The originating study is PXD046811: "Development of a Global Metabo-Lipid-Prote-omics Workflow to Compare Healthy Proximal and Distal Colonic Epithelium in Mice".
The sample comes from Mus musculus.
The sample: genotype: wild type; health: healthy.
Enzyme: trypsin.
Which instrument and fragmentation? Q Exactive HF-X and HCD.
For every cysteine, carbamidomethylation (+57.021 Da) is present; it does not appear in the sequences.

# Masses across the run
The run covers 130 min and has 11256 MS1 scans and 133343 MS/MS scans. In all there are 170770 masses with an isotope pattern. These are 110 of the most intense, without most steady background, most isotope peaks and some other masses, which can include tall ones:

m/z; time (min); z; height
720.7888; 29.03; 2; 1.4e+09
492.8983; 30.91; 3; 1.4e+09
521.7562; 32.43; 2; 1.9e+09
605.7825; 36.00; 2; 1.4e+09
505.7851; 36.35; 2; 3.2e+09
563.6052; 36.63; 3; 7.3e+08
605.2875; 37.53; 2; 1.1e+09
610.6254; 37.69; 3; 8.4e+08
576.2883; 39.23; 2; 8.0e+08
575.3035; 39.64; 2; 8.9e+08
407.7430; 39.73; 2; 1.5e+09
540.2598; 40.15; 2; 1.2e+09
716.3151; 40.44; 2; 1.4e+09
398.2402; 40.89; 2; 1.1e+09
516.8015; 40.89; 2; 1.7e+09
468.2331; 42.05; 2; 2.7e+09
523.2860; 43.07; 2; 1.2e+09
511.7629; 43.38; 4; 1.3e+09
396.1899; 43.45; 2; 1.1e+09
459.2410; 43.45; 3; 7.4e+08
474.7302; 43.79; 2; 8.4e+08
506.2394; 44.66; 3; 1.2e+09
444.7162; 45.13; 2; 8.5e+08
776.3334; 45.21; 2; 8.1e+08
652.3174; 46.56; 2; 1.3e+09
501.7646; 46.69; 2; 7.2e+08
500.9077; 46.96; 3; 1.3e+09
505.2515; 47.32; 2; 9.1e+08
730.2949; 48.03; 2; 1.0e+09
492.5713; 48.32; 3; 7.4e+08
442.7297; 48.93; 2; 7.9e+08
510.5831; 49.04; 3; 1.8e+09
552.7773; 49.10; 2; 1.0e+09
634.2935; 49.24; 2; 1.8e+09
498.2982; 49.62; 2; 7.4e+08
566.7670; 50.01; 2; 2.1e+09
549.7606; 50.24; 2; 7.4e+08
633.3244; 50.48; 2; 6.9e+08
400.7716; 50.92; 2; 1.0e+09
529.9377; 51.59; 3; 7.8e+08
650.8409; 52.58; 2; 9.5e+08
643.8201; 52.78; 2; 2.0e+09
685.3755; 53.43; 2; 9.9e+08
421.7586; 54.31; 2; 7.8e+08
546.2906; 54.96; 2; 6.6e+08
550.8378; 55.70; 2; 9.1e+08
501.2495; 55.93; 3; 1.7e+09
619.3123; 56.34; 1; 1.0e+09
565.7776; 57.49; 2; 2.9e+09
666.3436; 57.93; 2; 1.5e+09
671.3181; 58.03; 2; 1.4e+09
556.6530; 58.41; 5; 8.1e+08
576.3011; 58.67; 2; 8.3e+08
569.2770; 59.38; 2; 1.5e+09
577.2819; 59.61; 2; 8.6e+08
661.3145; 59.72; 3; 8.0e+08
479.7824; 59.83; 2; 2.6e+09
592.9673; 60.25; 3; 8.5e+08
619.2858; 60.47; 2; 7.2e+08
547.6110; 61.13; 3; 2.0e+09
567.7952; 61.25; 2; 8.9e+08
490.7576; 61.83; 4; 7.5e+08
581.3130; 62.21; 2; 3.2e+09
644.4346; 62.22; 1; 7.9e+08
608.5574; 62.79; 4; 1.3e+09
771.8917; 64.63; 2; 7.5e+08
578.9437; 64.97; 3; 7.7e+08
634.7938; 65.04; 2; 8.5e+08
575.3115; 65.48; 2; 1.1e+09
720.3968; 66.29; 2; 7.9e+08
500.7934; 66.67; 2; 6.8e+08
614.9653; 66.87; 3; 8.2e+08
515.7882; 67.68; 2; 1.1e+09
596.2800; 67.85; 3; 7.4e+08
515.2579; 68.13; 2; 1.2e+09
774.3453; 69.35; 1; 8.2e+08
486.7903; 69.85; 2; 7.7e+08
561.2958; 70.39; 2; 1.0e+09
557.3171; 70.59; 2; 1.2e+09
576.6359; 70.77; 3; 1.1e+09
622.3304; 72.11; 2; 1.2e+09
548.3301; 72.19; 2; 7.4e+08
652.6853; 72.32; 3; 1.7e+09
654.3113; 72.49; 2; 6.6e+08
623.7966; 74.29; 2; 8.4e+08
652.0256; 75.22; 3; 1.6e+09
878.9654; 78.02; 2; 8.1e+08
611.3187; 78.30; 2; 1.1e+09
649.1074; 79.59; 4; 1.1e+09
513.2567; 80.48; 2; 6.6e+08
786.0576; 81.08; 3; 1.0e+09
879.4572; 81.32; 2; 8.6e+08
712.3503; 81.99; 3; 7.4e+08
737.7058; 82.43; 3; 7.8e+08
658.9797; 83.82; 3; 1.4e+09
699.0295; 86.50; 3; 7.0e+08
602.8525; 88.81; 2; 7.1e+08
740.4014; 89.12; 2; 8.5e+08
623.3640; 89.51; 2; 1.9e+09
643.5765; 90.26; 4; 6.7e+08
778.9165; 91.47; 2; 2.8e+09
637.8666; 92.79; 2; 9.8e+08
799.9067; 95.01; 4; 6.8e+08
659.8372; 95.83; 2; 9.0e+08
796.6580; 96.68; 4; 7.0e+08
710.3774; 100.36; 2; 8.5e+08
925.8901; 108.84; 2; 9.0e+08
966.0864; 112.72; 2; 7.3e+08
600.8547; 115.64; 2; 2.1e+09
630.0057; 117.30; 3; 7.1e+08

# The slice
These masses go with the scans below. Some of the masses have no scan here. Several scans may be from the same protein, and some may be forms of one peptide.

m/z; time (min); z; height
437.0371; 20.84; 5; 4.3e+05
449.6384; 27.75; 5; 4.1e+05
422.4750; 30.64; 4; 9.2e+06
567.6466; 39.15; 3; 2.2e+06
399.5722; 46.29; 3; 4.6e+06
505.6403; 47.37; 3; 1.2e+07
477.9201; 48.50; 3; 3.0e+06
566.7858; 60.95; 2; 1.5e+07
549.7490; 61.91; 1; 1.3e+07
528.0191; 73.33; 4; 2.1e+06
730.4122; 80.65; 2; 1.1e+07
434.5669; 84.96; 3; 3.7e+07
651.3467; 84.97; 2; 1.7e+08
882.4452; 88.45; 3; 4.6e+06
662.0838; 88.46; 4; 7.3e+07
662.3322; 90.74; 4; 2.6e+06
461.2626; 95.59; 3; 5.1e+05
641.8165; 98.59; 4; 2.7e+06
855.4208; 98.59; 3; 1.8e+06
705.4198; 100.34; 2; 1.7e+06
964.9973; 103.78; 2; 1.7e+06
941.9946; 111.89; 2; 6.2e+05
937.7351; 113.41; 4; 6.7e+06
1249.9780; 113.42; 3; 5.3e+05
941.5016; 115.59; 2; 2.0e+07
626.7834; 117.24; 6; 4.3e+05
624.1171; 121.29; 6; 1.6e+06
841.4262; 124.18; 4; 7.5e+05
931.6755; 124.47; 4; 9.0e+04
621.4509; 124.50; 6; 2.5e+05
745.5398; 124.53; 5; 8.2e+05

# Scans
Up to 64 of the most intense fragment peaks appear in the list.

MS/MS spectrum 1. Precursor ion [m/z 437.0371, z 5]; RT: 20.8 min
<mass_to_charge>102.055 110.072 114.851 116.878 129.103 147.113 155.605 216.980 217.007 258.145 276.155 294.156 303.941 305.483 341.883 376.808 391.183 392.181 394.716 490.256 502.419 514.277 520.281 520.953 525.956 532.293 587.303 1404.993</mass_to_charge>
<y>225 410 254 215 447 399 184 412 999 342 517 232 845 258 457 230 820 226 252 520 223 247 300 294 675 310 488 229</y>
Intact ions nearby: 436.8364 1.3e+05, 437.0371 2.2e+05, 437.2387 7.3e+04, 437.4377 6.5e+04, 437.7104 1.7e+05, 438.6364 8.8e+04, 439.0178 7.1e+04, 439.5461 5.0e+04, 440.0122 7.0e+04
ID: EKKPQKPVKEEQSGPVDEK via the M+1 peak
Est. probability: 85%
Source protein: Vacuolar protein sorting-associated protein 4B (Vps4b, P46467)
Fragment ions: 102.06 -> a1; 129.10 -> y1-H2O; 147.11 -> y1; 258.15 -> b2; 276.16 -> y2; 294.16 -> y5^2+; 391.18 -> y3; 490.26 -> y4; 587.30 -> y5

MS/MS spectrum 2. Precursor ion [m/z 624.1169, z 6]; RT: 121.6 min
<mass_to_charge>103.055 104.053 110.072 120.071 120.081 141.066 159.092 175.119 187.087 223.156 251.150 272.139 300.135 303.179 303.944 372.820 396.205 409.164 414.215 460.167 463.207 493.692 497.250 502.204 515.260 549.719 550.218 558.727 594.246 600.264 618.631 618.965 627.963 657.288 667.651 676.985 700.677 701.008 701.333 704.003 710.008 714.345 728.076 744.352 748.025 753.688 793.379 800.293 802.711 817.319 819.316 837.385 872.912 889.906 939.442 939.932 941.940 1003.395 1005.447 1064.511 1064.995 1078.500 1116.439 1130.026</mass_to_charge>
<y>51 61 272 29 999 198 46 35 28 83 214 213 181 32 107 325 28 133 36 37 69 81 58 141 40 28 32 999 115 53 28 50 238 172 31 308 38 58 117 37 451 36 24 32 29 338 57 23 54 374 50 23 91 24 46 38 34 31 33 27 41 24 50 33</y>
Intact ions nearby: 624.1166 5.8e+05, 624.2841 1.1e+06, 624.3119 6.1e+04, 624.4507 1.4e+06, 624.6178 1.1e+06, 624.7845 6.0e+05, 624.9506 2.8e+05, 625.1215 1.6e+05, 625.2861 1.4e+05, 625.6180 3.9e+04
ID: HLYTADMFTHGIQSAAHFVMFFAP[Oxidation]WCGHCQR
Est. probability: 60%
Competing matches: HLYTADMFTHGIQSAAHFVMFFAPW[Oxidation]CGHCQR (prob. 30%); HLYTADMFTHGIQSAAHFVM[Oxidation]FFAPWCGHCQR (prob. 10%)
Localization is not certain.
Source protein: Thioredoxin domain-containing protein 5 (Txndc5, Q91W90)
Fragment ions for the leading candidate: 104.05 -> imm(M); 110.07 -> imm(H); 120.08 -> imm(F); 159.09 -> imm(W); 175.12 -> y1; 223.16 -> a2; 251.15 -> b2; 272.14 -> P[Oxidation]W-CO internal; 300.14 -> P[Oxidation]W internal; 303.18 -> y2; 372.82 -> y8^3+; 396.21 -> b3-H2O; 409.16 -> y6^2+; 414.22 -> b3; 460.17 -> P[Oxidation]WC internal; 463.21 -> y3; 493.69 -> y7-NH3^2+; 497.25 -> b4-H2O; 502.20 -> y7^2+; 515.26 -> b4; 550.22 -> y8-NH3^2+; 558.73 -> y8^2+; 594.25 -> y9^2+; 600.26 -> y4; 627.96 -> b17^3+; 657.29 -> y5; 676.99 -> b18^3+; 701.33 -> b6; 710.01 -> b19^3+; 753.69 -> b20^3+; 800.29 -> y6-NH3; 802.71 -> b21^3+; 817.32 -> y6; 837.39 -> b15^2+; 872.91 -> b16^2+; 1003.40 -> y7; 1064.51 -> b19^2+; 1116.44 -> y8; 1130.03 -> b20^2+

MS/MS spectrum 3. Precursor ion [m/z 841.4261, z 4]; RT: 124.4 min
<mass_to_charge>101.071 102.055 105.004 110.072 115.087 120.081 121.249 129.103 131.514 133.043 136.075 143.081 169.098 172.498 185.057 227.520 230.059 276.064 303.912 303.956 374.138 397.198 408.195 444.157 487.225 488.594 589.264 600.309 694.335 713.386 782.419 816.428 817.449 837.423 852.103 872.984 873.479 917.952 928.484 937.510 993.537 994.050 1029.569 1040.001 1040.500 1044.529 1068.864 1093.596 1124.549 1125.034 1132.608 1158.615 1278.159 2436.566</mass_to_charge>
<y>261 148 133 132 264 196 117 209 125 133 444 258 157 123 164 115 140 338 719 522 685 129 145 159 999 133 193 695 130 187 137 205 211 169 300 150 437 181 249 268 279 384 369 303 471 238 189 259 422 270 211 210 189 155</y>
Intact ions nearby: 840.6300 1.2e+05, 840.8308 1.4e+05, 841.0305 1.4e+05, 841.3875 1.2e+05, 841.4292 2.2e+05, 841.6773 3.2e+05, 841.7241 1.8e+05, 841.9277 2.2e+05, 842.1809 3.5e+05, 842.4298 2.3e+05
ID: AAQEDKAGNYEEALQLYQHAVQYFLHVVK
Est. probability: 60%
Source protein: Vacuolar protein sorting-associated protein 4B (Vps4b, P46467), if the peptide is right
Fragment ions: 101.07 -> imm(Q); 102.06 -> imm(E); 110.07 -> imm(H); 115.09 -> a2; 120.08 -> imm(F); 129.10 -> y1-H2O; 136.08 -> imm(Y); 143.08 -> b2; 589.26 -> b11^2+; 816.43 -> y13^2+; 872.98 -> y14^2+; 928.48 -> y15-NH3^2+; 993.54 -> y16^2+; 1093.60 -> y18^2+

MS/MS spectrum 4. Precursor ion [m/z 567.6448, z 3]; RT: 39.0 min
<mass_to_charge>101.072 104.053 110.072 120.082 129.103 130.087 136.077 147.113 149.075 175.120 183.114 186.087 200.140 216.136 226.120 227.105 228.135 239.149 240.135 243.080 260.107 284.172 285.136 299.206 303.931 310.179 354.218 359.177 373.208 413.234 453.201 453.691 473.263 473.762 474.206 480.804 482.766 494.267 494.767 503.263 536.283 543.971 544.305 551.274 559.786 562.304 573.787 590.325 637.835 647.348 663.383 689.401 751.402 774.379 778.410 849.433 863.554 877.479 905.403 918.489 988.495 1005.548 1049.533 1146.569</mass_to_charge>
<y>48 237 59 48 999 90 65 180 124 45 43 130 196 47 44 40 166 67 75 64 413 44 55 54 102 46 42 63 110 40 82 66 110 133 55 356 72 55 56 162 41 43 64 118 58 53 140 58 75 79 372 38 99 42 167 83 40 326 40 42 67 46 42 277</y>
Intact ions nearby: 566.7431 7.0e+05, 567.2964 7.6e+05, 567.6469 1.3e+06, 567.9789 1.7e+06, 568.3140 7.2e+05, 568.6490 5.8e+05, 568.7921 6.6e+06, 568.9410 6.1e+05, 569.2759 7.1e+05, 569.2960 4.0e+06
ID: AKVQKPPTDVTYPEK
Est. probability: 99%
Source protein: NADH:ubiquinone oxidoreductase core subunit V3 (Ndufv3, Q3U422)
Fragment ions: 101.07 -> imm(Q); 129.10 -> y1-H2O; 130.09 -> y1-NH3; 136.08 -> imm(Y); 147.11 -> y1; 183.11 -> b2-NH3; 200.14 -> b2; 299.21 -> b3; 373.21 -> y3; 573.79 -> y10^2+; 637.84 -> y11^2+; 751.40 -> y13^2+; 1146.57 -> y10

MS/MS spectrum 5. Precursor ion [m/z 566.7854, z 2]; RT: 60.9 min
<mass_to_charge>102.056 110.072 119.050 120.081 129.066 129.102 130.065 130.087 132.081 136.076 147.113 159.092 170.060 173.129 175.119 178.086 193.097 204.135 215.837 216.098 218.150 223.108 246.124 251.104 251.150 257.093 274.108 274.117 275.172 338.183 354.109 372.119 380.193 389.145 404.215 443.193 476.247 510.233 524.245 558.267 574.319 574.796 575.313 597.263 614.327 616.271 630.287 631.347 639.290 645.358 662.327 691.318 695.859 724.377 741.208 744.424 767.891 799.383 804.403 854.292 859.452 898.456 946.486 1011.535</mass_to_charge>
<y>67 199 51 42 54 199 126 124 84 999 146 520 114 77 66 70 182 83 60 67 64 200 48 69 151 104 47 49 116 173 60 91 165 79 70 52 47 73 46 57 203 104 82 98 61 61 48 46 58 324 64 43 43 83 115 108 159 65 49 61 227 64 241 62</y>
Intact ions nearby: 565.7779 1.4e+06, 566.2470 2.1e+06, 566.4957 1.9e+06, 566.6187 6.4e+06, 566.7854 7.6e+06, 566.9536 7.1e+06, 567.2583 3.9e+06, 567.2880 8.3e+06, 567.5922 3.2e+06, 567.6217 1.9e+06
ID: WSDVAGLEGAK
Est. probability: 99%
Source protein: Vacuolar protein sorting-associated protein 4B (Vps4b, P46467)
Fragment ions: 102.06 -> imm(E); 129.10 -> y1-H2O; 130.09 -> y1-NH3; 147.11 -> y1; 159.09 -> imm(W); 218.15 -> y2; 246.12 -> a2; 274.12 -> b2; 275.17 -> y3; 389.15 -> b3; 404.22 -> y4; 558.27 -> precursor-NH3^2+; 574.32 -> y6; 616.27 -> b6; 645.36 -> y7; 744.42 -> y8; 859.45 -> y9; 946.49 -> y10

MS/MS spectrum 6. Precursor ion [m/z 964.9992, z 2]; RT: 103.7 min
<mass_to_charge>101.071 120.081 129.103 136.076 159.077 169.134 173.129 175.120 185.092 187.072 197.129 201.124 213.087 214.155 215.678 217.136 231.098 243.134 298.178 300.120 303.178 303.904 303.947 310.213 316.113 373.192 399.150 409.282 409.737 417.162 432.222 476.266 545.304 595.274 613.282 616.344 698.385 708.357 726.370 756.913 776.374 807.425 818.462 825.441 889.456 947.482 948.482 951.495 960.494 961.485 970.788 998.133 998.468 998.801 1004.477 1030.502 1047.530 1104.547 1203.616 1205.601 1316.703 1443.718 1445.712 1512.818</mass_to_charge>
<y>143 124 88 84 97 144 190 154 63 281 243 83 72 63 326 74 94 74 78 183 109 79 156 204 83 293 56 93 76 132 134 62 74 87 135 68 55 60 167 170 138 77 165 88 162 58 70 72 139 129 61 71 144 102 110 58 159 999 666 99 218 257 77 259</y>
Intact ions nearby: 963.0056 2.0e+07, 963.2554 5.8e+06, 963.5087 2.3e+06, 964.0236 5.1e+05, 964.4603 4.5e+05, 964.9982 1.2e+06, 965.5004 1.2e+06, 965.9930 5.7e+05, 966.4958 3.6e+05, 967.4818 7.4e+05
ID: GEETPVIVGSALCALEQR
Est. probability: 90%
Source protein: Elongation factor Tu, mitochondrial (Tufm, Q8BFR5)
Fragment ions: 101.07 -> imm(Q); 159.08 -> a2; 169.13 -> PV-CO internal; 175.12 -> y1; 187.07 -> b2; 197.13 -> PV internal; 213.09 -> ET-H2O internal; 231.10 -> ET internal; 243.13 -> LE internal; 298.18 -> TPV internal; 303.18 -> y2; 310.21 -> PVI internal; 316.11 -> b3; 399.15 -> b4-H2O; 409.28 -> PVIV internal; 417.16 -> b4; 432.22 -> y3; 545.30 -> y4; 595.27 -> b6-H2O; 613.28 -> b6; 616.34 -> y5; 708.36 -> b7-H2O; 726.37 -> b7; 756.91 -> y14^2+; 776.37 -> y6; 825.44 -> b8; 889.46 -> y7; 960.49 -> y8; 1030.50 -> y9-NH3; 1047.53 -> y9; 1104.55 -> y10; 1203.62 -> y11; 1316.70 -> y12; 1512.82 -> y14

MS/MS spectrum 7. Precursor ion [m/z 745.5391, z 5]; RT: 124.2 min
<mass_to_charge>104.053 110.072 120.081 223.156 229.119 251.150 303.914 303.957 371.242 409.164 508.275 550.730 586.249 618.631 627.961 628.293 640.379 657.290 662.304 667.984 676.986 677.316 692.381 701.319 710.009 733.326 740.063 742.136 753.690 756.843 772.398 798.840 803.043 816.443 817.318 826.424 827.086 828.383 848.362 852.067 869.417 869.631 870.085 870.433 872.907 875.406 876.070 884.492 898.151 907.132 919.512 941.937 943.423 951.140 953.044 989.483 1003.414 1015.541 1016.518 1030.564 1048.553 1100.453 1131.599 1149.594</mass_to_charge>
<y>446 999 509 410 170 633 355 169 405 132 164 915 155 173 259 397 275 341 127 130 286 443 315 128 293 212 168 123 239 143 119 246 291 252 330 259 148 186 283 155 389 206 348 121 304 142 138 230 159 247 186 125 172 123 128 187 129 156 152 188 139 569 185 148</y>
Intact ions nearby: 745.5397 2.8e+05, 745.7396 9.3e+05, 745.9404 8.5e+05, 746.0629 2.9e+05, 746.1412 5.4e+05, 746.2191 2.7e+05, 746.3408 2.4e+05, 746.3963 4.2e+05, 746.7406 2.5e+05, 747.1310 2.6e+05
ID: HLYTADMFTHGIQSAAHFVMFFAPWCGHCQR
Est. probability: 90%
Source protein: Thioredoxin domain-containing protein 5 (Txndc5, Q91W90)
Fragment ions: 104.05 -> imm(M); 110.07 -> imm(H); 120.08 -> imm(F); 223.16 -> a2; 251.15 -> b2; 409.16 -> y6^2+; 550.73 -> y8^2+; 586.25 -> y9^2+; 627.96 -> b17^3+; 628.29 -> b17^3+ iso1; 657.29 -> y5; 676.99 -> b18^3+; 677.32 -> b18^3+ iso1; 701.32 -> b6; 710.01 -> b19^3+; 733.33 -> y11^2+; 742.14 -> precursor-NH3^5+; 753.69 -> b20^3+; 798.84 -> y12^2+; 817.32 -> y6; 828.38 -> b15-H2O^2+; 848.36 -> y13^2+; 872.91 -> b16^2+; 875.41 -> b23^3+; 1003.41 -> y7; 1100.45 -> y8

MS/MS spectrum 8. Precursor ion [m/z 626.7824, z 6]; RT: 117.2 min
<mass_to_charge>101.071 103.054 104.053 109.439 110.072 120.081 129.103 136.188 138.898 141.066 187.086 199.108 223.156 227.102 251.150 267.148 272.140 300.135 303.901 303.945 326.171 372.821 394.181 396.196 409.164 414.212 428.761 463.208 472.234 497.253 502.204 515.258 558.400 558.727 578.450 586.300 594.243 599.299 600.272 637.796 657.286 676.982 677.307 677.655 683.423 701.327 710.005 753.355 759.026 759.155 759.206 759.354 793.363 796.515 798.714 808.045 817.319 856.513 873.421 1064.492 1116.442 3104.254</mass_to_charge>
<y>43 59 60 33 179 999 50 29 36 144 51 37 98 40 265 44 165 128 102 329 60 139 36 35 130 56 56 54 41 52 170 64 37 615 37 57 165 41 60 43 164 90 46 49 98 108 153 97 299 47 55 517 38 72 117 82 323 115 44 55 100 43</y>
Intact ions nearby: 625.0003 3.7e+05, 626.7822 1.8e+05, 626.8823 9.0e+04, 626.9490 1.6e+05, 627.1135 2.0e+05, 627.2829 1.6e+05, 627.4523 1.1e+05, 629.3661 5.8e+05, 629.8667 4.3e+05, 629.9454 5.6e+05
Against scan 7, the neutral mass is about 31.99 Da heavier. Recurring here: scan 7's b2, b6, b18^3+, b19^3+, y5, y6 and y6^2+.
ID: HLYTADMFTHGIQSAAHFVM[Oxidation]FFAPW[Oxidation]CGHCQR
Est. probability: 65%
Competing matches: HLYTADMFTHGIQSAAHFVM[Oxidation]FFAP[Oxidation]WCGHCQR (prob. 25%)
Localization is not certain.
Source protein: Thioredoxin domain-containing protein 5 (Txndc5, Q91W90)
Fragment ions for the leading candidate: 101.07 -> imm(Q); 104.05 -> imm(M); 110.07 -> imm(H); 120.08 -> imm(F); 223.16 -> a2; 251.15 -> b2; 272.14 -> PW[Oxidation]-CO internal; 300.14 -> PW[Oxidation] internal; 372.82 -> y8^3+; 394.18 -> FVM[Oxidation] internal; 396.20 -> b3-H2O; 409.16 -> y6^2+; 414.21 -> b3; 463.21 -> y3; 497.25 -> b4-H2O; 515.26 -> b4; 558.73 -> y8^2+; 586.30 -> b5; 594.24 -> y9^2+; 600.27 -> y4; 637.80 -> b11^2+; 657.29 -> y5; 676.98 -> b18^3+; 701.33 -> b6; 710.01 -> b19^3+; 759.03 -> b20^3+; 759.35 -> b20^3+ iso1; 793.36 -> b14-NH3^2+; 808.05 -> b21^3+; 817.32 -> y6; 1064.49 -> b19^2+; 1116.44 -> y8

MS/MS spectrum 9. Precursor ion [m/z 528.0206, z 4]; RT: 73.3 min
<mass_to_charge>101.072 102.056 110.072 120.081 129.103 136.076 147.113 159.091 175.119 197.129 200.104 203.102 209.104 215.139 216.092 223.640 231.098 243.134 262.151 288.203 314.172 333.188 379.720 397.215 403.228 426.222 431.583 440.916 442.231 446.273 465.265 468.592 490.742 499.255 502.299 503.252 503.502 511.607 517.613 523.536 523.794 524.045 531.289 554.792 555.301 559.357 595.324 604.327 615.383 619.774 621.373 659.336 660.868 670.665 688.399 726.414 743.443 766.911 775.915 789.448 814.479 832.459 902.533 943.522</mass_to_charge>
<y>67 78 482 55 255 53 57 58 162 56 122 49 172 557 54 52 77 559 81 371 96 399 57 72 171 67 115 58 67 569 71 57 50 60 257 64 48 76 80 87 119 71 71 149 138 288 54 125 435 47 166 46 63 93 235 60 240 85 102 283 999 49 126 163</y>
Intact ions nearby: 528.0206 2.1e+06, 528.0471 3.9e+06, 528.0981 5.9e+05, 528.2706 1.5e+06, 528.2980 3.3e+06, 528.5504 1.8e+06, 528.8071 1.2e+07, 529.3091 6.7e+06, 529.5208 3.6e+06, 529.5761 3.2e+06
ID: VGEHN[Deamidated]GGRDLDSLHSFVLR
Est. probability: 40%
Competing matches: VGEHNGGRDLDSLHSFVLR via the M+1 peak (prob. 5%)
Deamidation and a 13C precursor both add about 1 Da.
Source protein: Thioredoxin domain-containing protein 5 (Txndc5, Q91W90), if the peptide is right
Fragment ions for the leading candidate: 102.06 -> imm(E); 110.07 -> imm(H); 120.08 -> imm(F); 129.10 -> a2; 175.12 -> y1; 288.20 -> y2; 379.72 -> y6^2+; 503.25 -> y18^4+; 503.50 -> y18^4+ iso1; 619.77 -> b12^2+; 621.37 -> y5; 670.67 -> y18^3+

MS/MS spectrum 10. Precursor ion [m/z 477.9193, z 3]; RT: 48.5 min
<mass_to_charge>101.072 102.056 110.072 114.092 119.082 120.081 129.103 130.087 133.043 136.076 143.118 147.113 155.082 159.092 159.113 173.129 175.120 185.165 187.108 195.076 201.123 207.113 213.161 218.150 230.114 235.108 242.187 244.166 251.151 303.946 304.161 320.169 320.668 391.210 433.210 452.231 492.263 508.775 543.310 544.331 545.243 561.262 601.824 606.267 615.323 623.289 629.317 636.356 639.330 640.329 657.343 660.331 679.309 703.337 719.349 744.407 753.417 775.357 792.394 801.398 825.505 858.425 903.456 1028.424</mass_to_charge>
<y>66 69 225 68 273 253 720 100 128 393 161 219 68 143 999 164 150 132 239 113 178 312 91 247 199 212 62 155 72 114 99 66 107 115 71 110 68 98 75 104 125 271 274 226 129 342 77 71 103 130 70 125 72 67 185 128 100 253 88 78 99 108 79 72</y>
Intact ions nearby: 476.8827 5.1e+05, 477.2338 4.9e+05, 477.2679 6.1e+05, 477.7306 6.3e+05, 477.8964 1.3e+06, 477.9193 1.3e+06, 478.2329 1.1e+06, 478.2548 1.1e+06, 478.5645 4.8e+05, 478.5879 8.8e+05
ID: TQSVLKDVGAEER
Est. probability: 99%
Source protein: NADH:ubiquinone oxidoreductase core subunit V3 (Ndufv3, Q3U422)
Fragment ions: 101.07 -> imm(Q); 102.06 -> imm(E); 175.12 -> y1; 230.11 -> b2; 304.16 -> y2; 433.21 -> y3; 452.23 -> y8^2+; 508.78 -> y9^2+; 561.26 -> y5; 601.82 -> y11^2+; 629.32 -> b12^2+; 657.34 -> y12-NH3^2+; 660.33 -> y6; 775.36 -> y7; 903.46 -> y8

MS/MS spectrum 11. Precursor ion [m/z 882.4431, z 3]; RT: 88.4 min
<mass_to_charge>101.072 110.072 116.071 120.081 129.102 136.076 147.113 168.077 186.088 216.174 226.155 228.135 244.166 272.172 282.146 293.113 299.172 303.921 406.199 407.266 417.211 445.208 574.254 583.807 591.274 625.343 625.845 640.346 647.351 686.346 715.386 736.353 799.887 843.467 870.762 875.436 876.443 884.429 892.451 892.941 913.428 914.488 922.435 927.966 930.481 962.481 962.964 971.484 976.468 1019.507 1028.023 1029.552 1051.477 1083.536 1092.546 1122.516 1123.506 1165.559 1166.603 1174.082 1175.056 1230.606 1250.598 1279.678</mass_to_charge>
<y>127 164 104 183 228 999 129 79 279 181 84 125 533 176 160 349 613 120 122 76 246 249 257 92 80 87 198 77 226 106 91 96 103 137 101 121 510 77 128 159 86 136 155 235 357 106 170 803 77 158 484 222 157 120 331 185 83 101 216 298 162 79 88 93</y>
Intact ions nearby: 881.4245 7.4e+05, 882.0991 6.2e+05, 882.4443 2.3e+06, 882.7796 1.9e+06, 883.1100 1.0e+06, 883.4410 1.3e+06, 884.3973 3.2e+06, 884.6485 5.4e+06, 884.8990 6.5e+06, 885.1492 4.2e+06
ID: QGLYELSANNFELHVSQGNHFIK
Est. probability: 99%
Source protein: Thioredoxin domain-containing protein 5 (Txndc5, Q91W90)
Fragment ions: 101.07 -> a1; 110.07 -> imm(H); 120.08 -> imm(F); 129.10 -> y1-H2O; 136.08 -> imm(Y); 147.11 -> y1; 168.08 -> b2-H2O; 186.09 -> b2; 282.15 -> b3-NH3; 293.11 -> YE internal; 299.17 -> b3; 406.20 -> LYE internal; 407.27 -> y3; 445.21 -> b4-NH3; 574.25 -> b5-NH3; 583.81 -> y10^2+; 591.27 -> b5; 640.35 -> y11^2+; 686.35 -> b6-H2O; 715.39 -> y6; 799.89 -> b14-H2O^2+; 876.44 -> precursor-H2O^3+; 892.45 -> y15^2+; 892.94 -> b16-H2O^2+; 927.97 -> y16^2+; 930.48 -> y8; 962.48 -> y17-H2O^2+; 962.96 -> y17-NH3^2+; 971.48 -> y17^2+; 976.47 -> b9; 1019.51 -> y18-NH3^2+; 1028.02 -> y18^2+; 1029.55 -> y9; 1083.54 -> y19-H2O^2+; 1092.55 -> y19^2+; 1165.56 -> y20-NH3^2+; 1166.60 -> y10; 1174.08 -> y20^2+; 1230.61 -> y21^2+; 1250.60 -> y22-NH3^2+; 1279.68 -> y11

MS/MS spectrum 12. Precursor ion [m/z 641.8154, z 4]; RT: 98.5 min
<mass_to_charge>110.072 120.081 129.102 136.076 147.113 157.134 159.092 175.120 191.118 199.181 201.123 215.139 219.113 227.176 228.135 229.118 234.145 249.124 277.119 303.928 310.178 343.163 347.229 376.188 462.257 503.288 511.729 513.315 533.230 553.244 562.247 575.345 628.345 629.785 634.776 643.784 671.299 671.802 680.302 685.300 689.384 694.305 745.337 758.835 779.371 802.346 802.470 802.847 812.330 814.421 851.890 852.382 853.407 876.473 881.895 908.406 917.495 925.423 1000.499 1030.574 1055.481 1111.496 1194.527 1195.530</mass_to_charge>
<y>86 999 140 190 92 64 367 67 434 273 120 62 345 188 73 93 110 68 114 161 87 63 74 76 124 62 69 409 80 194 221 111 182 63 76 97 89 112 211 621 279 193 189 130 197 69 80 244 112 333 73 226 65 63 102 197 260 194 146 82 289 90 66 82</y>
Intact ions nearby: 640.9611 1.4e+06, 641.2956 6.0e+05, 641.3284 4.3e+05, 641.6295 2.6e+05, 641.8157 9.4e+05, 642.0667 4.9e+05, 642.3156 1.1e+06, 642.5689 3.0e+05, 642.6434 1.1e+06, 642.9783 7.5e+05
ID: NLQHHDYNTYTFLDLNLDLSK
Est. probability: 99%
Source protein: NADH:ubiquinone oxidoreductase core subunit V3 (Ndufv3, Q3U422)
Fragment ions: 110.07 -> imm(H); 120.08 -> imm(F); 129.10 -> y1-H2O; 136.08 -> imm(Y); 147.11 -> y1; 201.12 -> LS internal; 228.14 -> b2; 229.12 -> LD internal; 234.15 -> y2; 249.12 -> TF internal; 343.16 -> DLN internal; 347.23 -> y3; 376.19 -> FLD internal; 462.26 -> y4; 511.73 -> b8^2+; 553.24 -> b9-H2O^2+; 562.25 -> b9^2+; 575.35 -> y5; 634.78 -> b10-H2O^2+; 643.78 -> b10^2+; 685.30 -> b11-H2O^2+; 689.38 -> y6; 694.31 -> b11^2+; 745.34 -> b6; 758.84 -> b12-H2O^2+; 802.47 -> y7; 881.90 -> b14^2+; 908.41 -> b7; 917.50 -> y8; 1030.57 -> y9
Probable co-eluting peptide: ILFEVFDENR (2+), giving 175.12 -> y1; 227.18 -> b2; 503.29 -> b4; 533.23 -> y4; 680.30 -> y5; 779.37 -> y6; 1055.48 -> y8

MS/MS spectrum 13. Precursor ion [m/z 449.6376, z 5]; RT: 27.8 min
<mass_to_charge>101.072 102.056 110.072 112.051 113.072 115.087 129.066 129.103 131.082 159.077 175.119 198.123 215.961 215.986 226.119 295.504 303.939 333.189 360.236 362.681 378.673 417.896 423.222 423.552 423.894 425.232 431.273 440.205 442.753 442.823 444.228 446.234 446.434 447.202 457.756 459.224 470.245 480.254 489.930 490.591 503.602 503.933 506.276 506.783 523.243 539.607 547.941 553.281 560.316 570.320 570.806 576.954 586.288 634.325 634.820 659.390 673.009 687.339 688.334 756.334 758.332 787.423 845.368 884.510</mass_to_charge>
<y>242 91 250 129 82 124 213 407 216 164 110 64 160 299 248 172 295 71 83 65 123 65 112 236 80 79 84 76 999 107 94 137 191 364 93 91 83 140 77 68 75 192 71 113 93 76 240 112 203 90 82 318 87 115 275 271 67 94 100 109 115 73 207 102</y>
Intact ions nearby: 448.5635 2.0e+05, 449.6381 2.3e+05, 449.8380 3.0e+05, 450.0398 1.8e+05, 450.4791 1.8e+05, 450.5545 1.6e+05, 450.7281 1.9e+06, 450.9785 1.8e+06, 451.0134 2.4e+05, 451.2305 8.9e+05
ID: KVTSRPSSAPQIVHGNDHASR
Est. probability: 90%
Source protein: Guanine nucleotide-binding protein-like 3-like protein (Gnl3l, Q6PGG6)
Fragment ions: 101.07 -> imm(Q); 110.07 -> imm(H); 175.12 -> y1; 333.19 -> y3; 378.67 -> y7^2+; 444.23 -> y12^3+; 446.23 -> precursor-NH3^5+; 446.43 -> precursor-NH3^5+ iso1; 447.20 -> y8^2+; 457.76 -> b9^2+; 470.25 -> y4; 506.28 -> b10^2+; 553.28 -> y10^2+; 570.32 -> b11^2+; 673.01 -> y19^3+; 756.33 -> y7

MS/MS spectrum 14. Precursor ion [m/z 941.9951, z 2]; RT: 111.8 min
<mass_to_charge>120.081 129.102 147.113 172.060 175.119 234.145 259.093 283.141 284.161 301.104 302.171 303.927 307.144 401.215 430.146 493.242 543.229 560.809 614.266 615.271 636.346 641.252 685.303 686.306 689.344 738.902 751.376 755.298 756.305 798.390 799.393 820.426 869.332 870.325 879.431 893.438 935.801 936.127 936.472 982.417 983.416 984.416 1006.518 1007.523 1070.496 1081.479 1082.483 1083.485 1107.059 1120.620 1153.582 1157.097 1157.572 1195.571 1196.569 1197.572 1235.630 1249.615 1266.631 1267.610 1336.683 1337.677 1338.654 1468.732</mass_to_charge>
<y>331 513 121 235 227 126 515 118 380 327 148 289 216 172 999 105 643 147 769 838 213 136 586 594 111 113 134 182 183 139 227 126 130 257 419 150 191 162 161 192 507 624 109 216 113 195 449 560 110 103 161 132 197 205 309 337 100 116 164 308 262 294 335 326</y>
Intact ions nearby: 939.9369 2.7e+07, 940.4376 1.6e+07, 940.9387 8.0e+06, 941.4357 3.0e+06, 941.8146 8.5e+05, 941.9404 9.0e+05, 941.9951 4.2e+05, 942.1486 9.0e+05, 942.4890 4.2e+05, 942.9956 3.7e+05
ID: STLIN[Deamidated]SLFLTDLYPER
Est. probability: 85%
Source protein: Septin-2 (Septin2, P42208)
Fragment ions: 120.08 -> imm(F); 175.12 -> y1; 284.16 -> b3-H2O; 302.17 -> b3; 401.22 -> y3; 893.44 -> y7; 1006.52 -> y8; 1153.58 -> y9; 1336.68 -> y11-NH3; 1337.68 -> y11-NH3 iso1; 1468.73 -> y12

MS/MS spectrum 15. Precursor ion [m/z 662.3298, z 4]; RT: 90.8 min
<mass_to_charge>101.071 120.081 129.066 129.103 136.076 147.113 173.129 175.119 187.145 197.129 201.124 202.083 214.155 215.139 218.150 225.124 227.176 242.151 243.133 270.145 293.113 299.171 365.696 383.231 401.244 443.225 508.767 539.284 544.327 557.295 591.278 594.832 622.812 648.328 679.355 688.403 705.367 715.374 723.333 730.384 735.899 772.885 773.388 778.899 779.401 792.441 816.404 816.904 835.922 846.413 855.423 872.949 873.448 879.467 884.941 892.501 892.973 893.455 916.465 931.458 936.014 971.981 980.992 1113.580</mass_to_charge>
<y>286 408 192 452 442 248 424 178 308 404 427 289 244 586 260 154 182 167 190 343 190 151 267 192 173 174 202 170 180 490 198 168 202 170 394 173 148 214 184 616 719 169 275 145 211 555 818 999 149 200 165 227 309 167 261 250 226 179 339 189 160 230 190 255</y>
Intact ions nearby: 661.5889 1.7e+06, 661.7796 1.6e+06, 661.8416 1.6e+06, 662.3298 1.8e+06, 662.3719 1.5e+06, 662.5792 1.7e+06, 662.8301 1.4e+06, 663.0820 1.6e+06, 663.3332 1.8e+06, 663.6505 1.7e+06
Compared with scan 11, this peptide measures about 0.98 Da heavier. Shared peaks include scan 11's b3, b5 and y1. Shifted by that mass, divided by the ion's charge: scan 11's y8 to 931.46, y17^2+ to 971.98.
ID: QGLYELSANNFELHVSQGN[Deamidated]HFIK
Est. probability: 80%
Competing matches: QGLYELSANNFELHVSQ[Deamidated]GNHFIK (prob. 5%)
Localization is not certain.
Source protein: Thioredoxin domain-containing protein 5 (Txndc5, Q91W90)
Fragment ions for the leading candidate: 101.07 -> a1; 120.08 -> imm(F); 129.10 -> y1-H2O; 136.08 -> imm(Y); 147.11 -> y1; 299.17 -> b3; 544.33 -> y4; 591.28 -> b5; 648.33 -> y17^3+; 705.37 -> y12^2+; 773.39 -> b7-H2O; 778.90 -> y13^2+; 779.40 -> y13^2+ iso1; 835.92 -> y14^2+; 931.46 -> y8; 971.98 -> y17^2+

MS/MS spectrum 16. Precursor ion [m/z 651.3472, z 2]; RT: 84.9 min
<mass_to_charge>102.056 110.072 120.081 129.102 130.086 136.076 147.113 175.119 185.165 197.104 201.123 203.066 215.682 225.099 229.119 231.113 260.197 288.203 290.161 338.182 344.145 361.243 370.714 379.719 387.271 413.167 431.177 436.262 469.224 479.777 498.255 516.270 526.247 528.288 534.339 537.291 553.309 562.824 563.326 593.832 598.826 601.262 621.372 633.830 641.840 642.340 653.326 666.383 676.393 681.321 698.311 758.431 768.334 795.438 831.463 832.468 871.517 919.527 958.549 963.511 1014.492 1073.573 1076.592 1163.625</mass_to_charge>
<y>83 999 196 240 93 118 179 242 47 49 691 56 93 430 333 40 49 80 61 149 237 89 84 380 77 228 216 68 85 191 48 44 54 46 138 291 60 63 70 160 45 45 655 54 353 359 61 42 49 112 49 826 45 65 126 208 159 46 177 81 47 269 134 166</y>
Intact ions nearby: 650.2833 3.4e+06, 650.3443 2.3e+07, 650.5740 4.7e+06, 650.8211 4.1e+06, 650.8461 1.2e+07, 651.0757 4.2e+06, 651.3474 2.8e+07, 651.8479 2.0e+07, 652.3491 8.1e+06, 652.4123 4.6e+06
ID: DLDSLHSFVLR
Est. probability: 99%
Source protein: Thioredoxin domain-containing protein 5 (Txndc5, Q91W90)
Fragment ions: 110.07 -> imm(H); 120.08 -> imm(F); 175.12 -> y1; 201.12 -> a2; 203.07 -> DS internal; 229.12 -> b2; 288.20 -> y2; 344.15 -> b3; 370.71 -> y6-H2O^2+; 379.72 -> y6^2+; 387.27 -> y3; 413.17 -> b4-H2O; 431.18 -> b4; 436.26 -> y7^2+; 479.78 -> y8^2+; 526.25 -> b5-H2O; 528.29 -> y9-H2O^2+; 534.34 -> y4; 537.29 -> y9^2+; 593.83 -> y10^2+; 621.37 -> y5; 642.34 -> precursor-H2O^2+; 653.33 -> a6; 681.32 -> b6; 758.43 -> y6; 871.52 -> y7; 958.55 -> y8; 1014.49 -> b9; 1073.57 -> y9
Probable co-eluting peptide: HSLMPMLETLK (2+), giving 147.11 -> y1; 225.10 -> b2; 260.20 -> y2; 338.18 -> b3; 361.24 -> y3; 469.22 -> b4; 831.46 -> y7

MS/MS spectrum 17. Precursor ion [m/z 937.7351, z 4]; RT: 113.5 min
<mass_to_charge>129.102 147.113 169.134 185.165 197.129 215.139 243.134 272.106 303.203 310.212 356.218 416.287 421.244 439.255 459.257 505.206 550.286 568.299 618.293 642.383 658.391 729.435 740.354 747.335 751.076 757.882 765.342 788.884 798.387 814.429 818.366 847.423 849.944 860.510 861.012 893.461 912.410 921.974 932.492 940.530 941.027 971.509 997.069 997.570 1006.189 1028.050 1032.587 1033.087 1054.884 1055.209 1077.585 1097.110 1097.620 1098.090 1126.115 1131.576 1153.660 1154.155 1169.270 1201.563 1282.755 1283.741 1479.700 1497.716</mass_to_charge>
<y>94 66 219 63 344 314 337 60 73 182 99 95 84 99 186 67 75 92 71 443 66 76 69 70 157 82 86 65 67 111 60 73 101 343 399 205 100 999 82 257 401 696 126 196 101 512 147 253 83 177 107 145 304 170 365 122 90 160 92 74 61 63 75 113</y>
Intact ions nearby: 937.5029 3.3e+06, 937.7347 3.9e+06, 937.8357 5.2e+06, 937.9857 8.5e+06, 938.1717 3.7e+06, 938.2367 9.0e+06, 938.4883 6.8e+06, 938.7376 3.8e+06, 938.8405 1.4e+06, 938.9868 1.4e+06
ID: ELLTEFGYKGEETPVIVGSALCALEQRDPELGVK
Est. probability: 99%
Source protein: Elongation factor Tu, mitochondrial (Tufm, Q8BFR5)
Fragment ions: 129.10 -> y1-H2O; 147.11 -> y1; 169.13 -> PV-CO internal; 197.13 -> PV internal; 215.14 -> a2; 243.13 -> b2; 303.20 -> y3; 310.21 -> PVI internal; 356.22 -> b3; 416.29 -> y4; 439.26 -> b4-H2O; 568.30 -> b5-H2O; 642.38 -> y6; 740.35 -> b13-H2O^2+; 751.08 -> y21^3+; 757.88 -> y13^2+; 788.88 -> b14-H2O^2+; 814.43 -> y14^2+; 847.42 -> b15^2+; 849.94 -> y15^2+; 893.46 -> y16^2+; 921.97 -> y17^2+; 932.49 -> y26^3+; 971.51 -> y18^2+; 1028.05 -> y19^2+; 1054.88 -> y29^3+; 1055.21 -> y29^3+ iso1; 1077.59 -> y20^2+; 1126.12 -> y21^2+; 1131.58 -> y31^3+; 1169.27 -> y32^3+; 1479.70 -> b13-H2O; 1497.72 -> b13

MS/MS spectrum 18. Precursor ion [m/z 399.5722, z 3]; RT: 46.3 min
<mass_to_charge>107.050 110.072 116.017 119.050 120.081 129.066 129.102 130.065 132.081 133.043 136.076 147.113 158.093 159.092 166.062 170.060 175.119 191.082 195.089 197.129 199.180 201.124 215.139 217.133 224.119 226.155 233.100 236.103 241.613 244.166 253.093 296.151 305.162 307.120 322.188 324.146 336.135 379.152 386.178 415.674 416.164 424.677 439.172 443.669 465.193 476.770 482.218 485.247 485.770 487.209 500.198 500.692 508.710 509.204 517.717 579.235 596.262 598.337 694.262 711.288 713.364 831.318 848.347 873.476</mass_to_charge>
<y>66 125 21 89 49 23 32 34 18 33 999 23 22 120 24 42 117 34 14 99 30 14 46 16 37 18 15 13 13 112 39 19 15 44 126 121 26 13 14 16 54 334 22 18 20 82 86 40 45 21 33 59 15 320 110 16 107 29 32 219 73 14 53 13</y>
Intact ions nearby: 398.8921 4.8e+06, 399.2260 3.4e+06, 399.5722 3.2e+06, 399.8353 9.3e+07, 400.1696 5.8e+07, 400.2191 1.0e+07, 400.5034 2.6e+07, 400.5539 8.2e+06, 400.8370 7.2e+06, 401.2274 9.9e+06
ID: IIPGAAEKIER
Est. probability: 90%
Source protein: Septin-2 (Septin2, P42208)
Fragment ions: 158.09 -> y1-NH3; 175.12 -> y1; 199.18 -> a2; 476.77 -> y9-H2O^2+; 485.77 -> y9^2+; 873.48 -> y8
Probable co-eluting peptide: YWHDNCFR (3+), giving 322.19 -> y2; 482.22 -> y3; 487.21 -> b3; 596.26 -> y4; 711.29 -> y5; 848.35 -> y6

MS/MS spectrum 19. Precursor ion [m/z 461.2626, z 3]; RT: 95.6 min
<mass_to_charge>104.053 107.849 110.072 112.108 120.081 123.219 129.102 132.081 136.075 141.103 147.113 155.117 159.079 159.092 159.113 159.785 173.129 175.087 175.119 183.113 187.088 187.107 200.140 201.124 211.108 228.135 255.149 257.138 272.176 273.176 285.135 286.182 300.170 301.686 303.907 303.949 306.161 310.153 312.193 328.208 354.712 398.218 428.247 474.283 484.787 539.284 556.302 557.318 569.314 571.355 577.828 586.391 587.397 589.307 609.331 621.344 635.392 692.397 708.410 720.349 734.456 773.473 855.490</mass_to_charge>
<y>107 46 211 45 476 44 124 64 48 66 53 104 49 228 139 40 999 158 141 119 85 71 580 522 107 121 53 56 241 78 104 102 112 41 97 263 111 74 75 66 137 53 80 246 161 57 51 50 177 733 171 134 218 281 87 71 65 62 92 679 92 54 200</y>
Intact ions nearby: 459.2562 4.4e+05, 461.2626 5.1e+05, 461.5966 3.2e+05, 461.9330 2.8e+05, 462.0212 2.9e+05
ID: NLWLFHPIVSR
Est. probability: 99%
Source protein: N-fatty-acyl-amino acid synthase/hydrolase PM20D1 (Pm20d1, Q8C165)
Fragment ions: 110.07 -> imm(H); 120.08 -> imm(F); 159.09 -> imm(W); 175.12 -> y1; 200.14 -> a2; 211.11 -> b2-NH3; 228.14 -> b2; 286.18 -> y5^2+; 354.71 -> y6^2+; 398.22 -> LFH internal; 428.25 -> y7^2+; 484.79 -> y8^2+; 569.31 -> y9-NH3^2+; 571.36 -> y5; 577.83 -> y9^2+; 708.41 -> y6; 855.49 -> y7

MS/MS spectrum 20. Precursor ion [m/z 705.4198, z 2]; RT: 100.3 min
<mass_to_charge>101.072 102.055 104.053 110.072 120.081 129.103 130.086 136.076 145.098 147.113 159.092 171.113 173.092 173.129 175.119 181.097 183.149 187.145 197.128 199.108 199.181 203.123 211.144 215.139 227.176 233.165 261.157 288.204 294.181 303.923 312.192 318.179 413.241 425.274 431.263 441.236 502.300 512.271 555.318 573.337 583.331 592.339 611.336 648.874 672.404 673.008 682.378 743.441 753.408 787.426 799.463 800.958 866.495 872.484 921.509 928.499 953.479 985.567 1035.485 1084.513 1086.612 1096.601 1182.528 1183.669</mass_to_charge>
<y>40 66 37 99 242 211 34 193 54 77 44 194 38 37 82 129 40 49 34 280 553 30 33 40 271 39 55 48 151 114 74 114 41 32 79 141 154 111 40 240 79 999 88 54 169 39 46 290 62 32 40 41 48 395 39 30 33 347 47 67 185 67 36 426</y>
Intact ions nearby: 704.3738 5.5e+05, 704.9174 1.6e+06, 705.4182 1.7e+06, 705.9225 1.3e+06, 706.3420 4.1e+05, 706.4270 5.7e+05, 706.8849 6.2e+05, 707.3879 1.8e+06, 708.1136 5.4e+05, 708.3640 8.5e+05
ID: ILPTLEAVAALGNK
Est. probability: 99%
Source protein: Interleukin enhancer-binding factor 2 (Ilf2, Q9CXY6)
Fragment ions: 102.06 -> imm(E); 129.10 -> y1-H2O; 130.09 -> y1-NH3; 147.11 -> y1; 171.11 -> AV internal; 181.10 -> PT-H2O internal; 183.15 -> LP-CO internal; 187.15 -> TL-CO internal; 197.13 -> TL-H2O internal; 199.11 -> PT internal; 199.18 -> a2; 211.14 -> LP internal; 215.14 -> TL internal; 227.18 -> b2; 261.16 -> y2; 294.18 -> LPT-H2O internal; 312.19 -> LPT internal; 318.18 -> y3; 413.24 -> LEAV internal; 425.27 -> b4; 431.26 -> y4; 441.24 -> PTLE internal; 502.30 -> y5; 512.27 -> PTLEA internal; 573.34 -> y6; 583.33 -> y12-H2O^2+; 592.34 -> y12^2+; 611.34 -> PTLEAV internal; 648.87 -> y13^2+; 672.40 -> y7; 743.44 -> y8; 872.48 -> y9; 985.57 -> y10; 1086.61 -> y11; 1183.67 -> y12

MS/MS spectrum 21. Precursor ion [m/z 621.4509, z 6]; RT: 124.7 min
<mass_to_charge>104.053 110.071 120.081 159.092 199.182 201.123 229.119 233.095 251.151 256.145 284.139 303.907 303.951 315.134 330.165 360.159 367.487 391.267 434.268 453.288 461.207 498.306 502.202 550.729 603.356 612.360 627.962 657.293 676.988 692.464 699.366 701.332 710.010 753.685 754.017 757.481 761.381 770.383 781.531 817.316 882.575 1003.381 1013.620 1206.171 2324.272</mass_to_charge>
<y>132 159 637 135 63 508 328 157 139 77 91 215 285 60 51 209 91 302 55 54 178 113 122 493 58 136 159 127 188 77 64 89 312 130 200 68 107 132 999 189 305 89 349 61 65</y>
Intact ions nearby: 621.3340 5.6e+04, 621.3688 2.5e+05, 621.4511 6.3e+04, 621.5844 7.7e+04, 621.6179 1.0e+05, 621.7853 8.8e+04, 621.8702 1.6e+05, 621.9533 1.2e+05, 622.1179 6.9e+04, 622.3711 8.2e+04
The same neutral mass as scan 7, in a different charge state and at about the same time. The peaks in common include that scan's b6, b17^3+, b18^3+, b19^3+, b20^3+, y5, y6 and y8^2+.
ID: HLYTADMFTHGIQSAAHFVMFFAPWCGHCQR
Est. probability: 90%
Source protein: Thioredoxin domain-containing protein 5 (Txndc5, Q91W90)
Fragment ions: 104.05 -> imm(M); 110.07 -> imm(H); 120.08 -> imm(F); 159.09 -> imm(W); 251.15 -> b2; 367.49 -> y8^3+; 502.20 -> y7^2+; 550.73 -> y8^2+; 627.96 -> b17^3+; 657.29 -> y5; 676.99 -> b18^3+; 701.33 -> b6; 710.01 -> b19^3+; 753.69 -> b20^3+; 754.02 -> b20^3+ iso1; 817.32 -> y6; 1003.38 -> y7

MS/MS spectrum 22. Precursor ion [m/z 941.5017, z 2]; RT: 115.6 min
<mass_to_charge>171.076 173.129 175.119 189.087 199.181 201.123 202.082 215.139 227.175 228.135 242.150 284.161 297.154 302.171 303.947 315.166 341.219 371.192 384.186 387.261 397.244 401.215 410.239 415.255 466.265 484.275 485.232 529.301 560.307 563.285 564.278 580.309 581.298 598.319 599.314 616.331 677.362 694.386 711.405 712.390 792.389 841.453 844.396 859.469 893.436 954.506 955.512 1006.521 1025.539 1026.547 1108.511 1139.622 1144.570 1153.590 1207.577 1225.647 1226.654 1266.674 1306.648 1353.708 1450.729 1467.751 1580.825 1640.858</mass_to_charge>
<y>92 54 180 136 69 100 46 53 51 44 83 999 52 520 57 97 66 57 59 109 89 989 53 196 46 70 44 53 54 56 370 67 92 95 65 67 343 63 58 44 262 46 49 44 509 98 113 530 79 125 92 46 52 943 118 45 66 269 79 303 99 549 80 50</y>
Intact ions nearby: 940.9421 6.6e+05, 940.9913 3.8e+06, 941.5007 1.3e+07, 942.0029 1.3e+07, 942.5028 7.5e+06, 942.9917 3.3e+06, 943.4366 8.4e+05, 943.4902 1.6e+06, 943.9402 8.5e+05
Relative to scan 14, the neutral mass is about 0.99 Da lighter. Recurring here: that scan's b3, y1, y3, y7, y8 and y9. Shifted by that mass: that scan's y12 to 1467.75.
ID: STLINSLFLTDLYPER
Est. probability: 99%
Source protein: Septin-2 (Septin2, P42208)
Fragment ions: 171.08 -> b2-H2O; 173.13 -> SL-CO internal; 175.12 -> y1; 189.09 -> b2; 199.18 -> LI-CO internal; 201.12 -> SL internal; 202.08 -> NS internal; 215.14 -> TL internal; 227.18 -> LI internal; 228.14 -> IN internal; 284.16 -> b3-H2O; 297.15 -> INS-H2O internal; 302.17 -> b3; 315.17 -> INS internal; 341.22 -> LIN internal; 384.19 -> y3-NH3; 387.26 -> a4; 397.24 -> b4-H2O; 401.22 -> y3; 415.26 -> b4; 529.30 -> b5; 564.28 -> y4; 598.32 -> b6-H2O; 616.33 -> b6; 677.36 -> y5; 711.41 -> b7-H2O; 712.39 -> b7-NH3; 792.39 -> y6; 893.44 -> y7; 1006.52 -> y8; 1153.59 -> y9; 1266.67 -> y10; 1353.71 -> y11; 1450.73 -> y12-NH3; 1467.75 -> y12; 1580.83 -> y13

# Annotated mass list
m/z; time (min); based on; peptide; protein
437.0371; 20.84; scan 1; EKKPQKPVKEEQSGPVDEK via the M+1 peak; Vps4b
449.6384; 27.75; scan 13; KVTSRPSSAPQIVHGNDHASR; Gnl3l
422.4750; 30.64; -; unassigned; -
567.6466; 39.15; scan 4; AKVQKPPTDVTYPEK; Ndufv3
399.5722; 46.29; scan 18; IIPGAAEKIER; Septin2
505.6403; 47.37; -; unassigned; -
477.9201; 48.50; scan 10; TQSVLKDVGAEER; Ndufv3
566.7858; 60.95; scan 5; WSDVAGLEGAK; Vps4b
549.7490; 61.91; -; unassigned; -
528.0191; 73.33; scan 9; VGEHN[Deamidated]GGRDLDSLHSFVLR (only a guess); Txndc5, if the peptide is right
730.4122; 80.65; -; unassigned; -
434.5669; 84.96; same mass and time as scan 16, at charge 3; DLDSLHSFVLR; Txndc5
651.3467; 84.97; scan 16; DLDSLHSFVLR; Txndc5
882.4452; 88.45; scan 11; QGLYELSANNFELHVSQGNHFIK; Txndc5
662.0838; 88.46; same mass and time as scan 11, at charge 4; QGLYELSANNFELHVSQGNHFIK; Txndc5
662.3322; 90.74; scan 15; QGLYELSANNFELHVSQGN[Deamidated]HFIK (site uncertain); Txndc5
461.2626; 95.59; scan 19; NLWLFHPIVSR; Pm20d1
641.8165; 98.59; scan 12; NLQHHDYNTYTFLDLNLDLSK; Ndufv3
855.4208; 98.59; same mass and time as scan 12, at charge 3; NLQHHDYNTYTFLDLNLDLSK; Ndufv3
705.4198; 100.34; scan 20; ILPTLEAVAALGNK; Ilf2
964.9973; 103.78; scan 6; GEETPVIVGSALCALEQR; Tufm
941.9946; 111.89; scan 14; STLIN[Deamidated]SLFLTDLYPER; Septin2
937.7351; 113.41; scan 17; ELLTEFGYKGEETPVIVGSALCALEQRDPELGVK; Tufm
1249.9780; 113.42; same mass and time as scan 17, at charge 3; ELLTEFGYKGEETPVIVGSALCALEQRDPELGVK; Tufm
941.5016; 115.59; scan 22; STLINSLFLTDLYPER; Septin2
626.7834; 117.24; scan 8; HLYTADMFTHGIQSAAHFVM[Oxidation]FFAPW[Oxidation]CGHCQR (site uncertain); Txndc5
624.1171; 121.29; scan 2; HLYTADMFTHGIQSAAHFVMFFAP[Oxidation]WCGHCQR (site uncertain); Txndc5
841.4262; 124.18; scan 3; AAQEDKAGNYEEALQLYQHAVQYFLHVVK (uncertain); Vps4b, if the peptide is right
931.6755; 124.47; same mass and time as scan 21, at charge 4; HLYTADMFTHGIQSAAHFVMFFAPWCGHCQR; Txndc5
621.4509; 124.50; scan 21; HLYTADMFTHGIQSAAHFVMFFAPWCGHCQR; Txndc5
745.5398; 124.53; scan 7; HLYTADMFTHGIQSAAHFVMFFAPWCGHCQR; Txndc5

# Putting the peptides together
- Scans 1 and 5: 2 peptides of Vacuolar protein sorting-associated protein 4B (Vps4b, P46467). These scans cover residues 80-98 and 133-143 of its 444 residues. Scan 3 may belong here too.
- Scans 2, 7, 8, 11, 15, 16 and 21: 3 peptides of Thioredoxin domain-containing protein 5 (Txndc5, Q91W90). These scans cover residues 50-80, 175-197 and 401-411 of its 417 residues. Scan 9 may belong here too.
- Scans 4, 10 and 12: 3 peptides of NADH:ubiquinone oxidoreductase core subunit V3 (Ndufv3, Q3U422). These scans cover residues 52-64, 210-224 and 433-453 of its 468 residues.
- Scans 6 and 17: 2 peptides of Elongation factor Tu, mitochondrial (Tufm, Q8BFR5). These scans cover residues 201-234 of its 452 residues.
- Scans 14, 18 and 22: 2 peptides of Septin-2 (Septin2, P42208). These scans cover residues 51-77 of its 361 residues.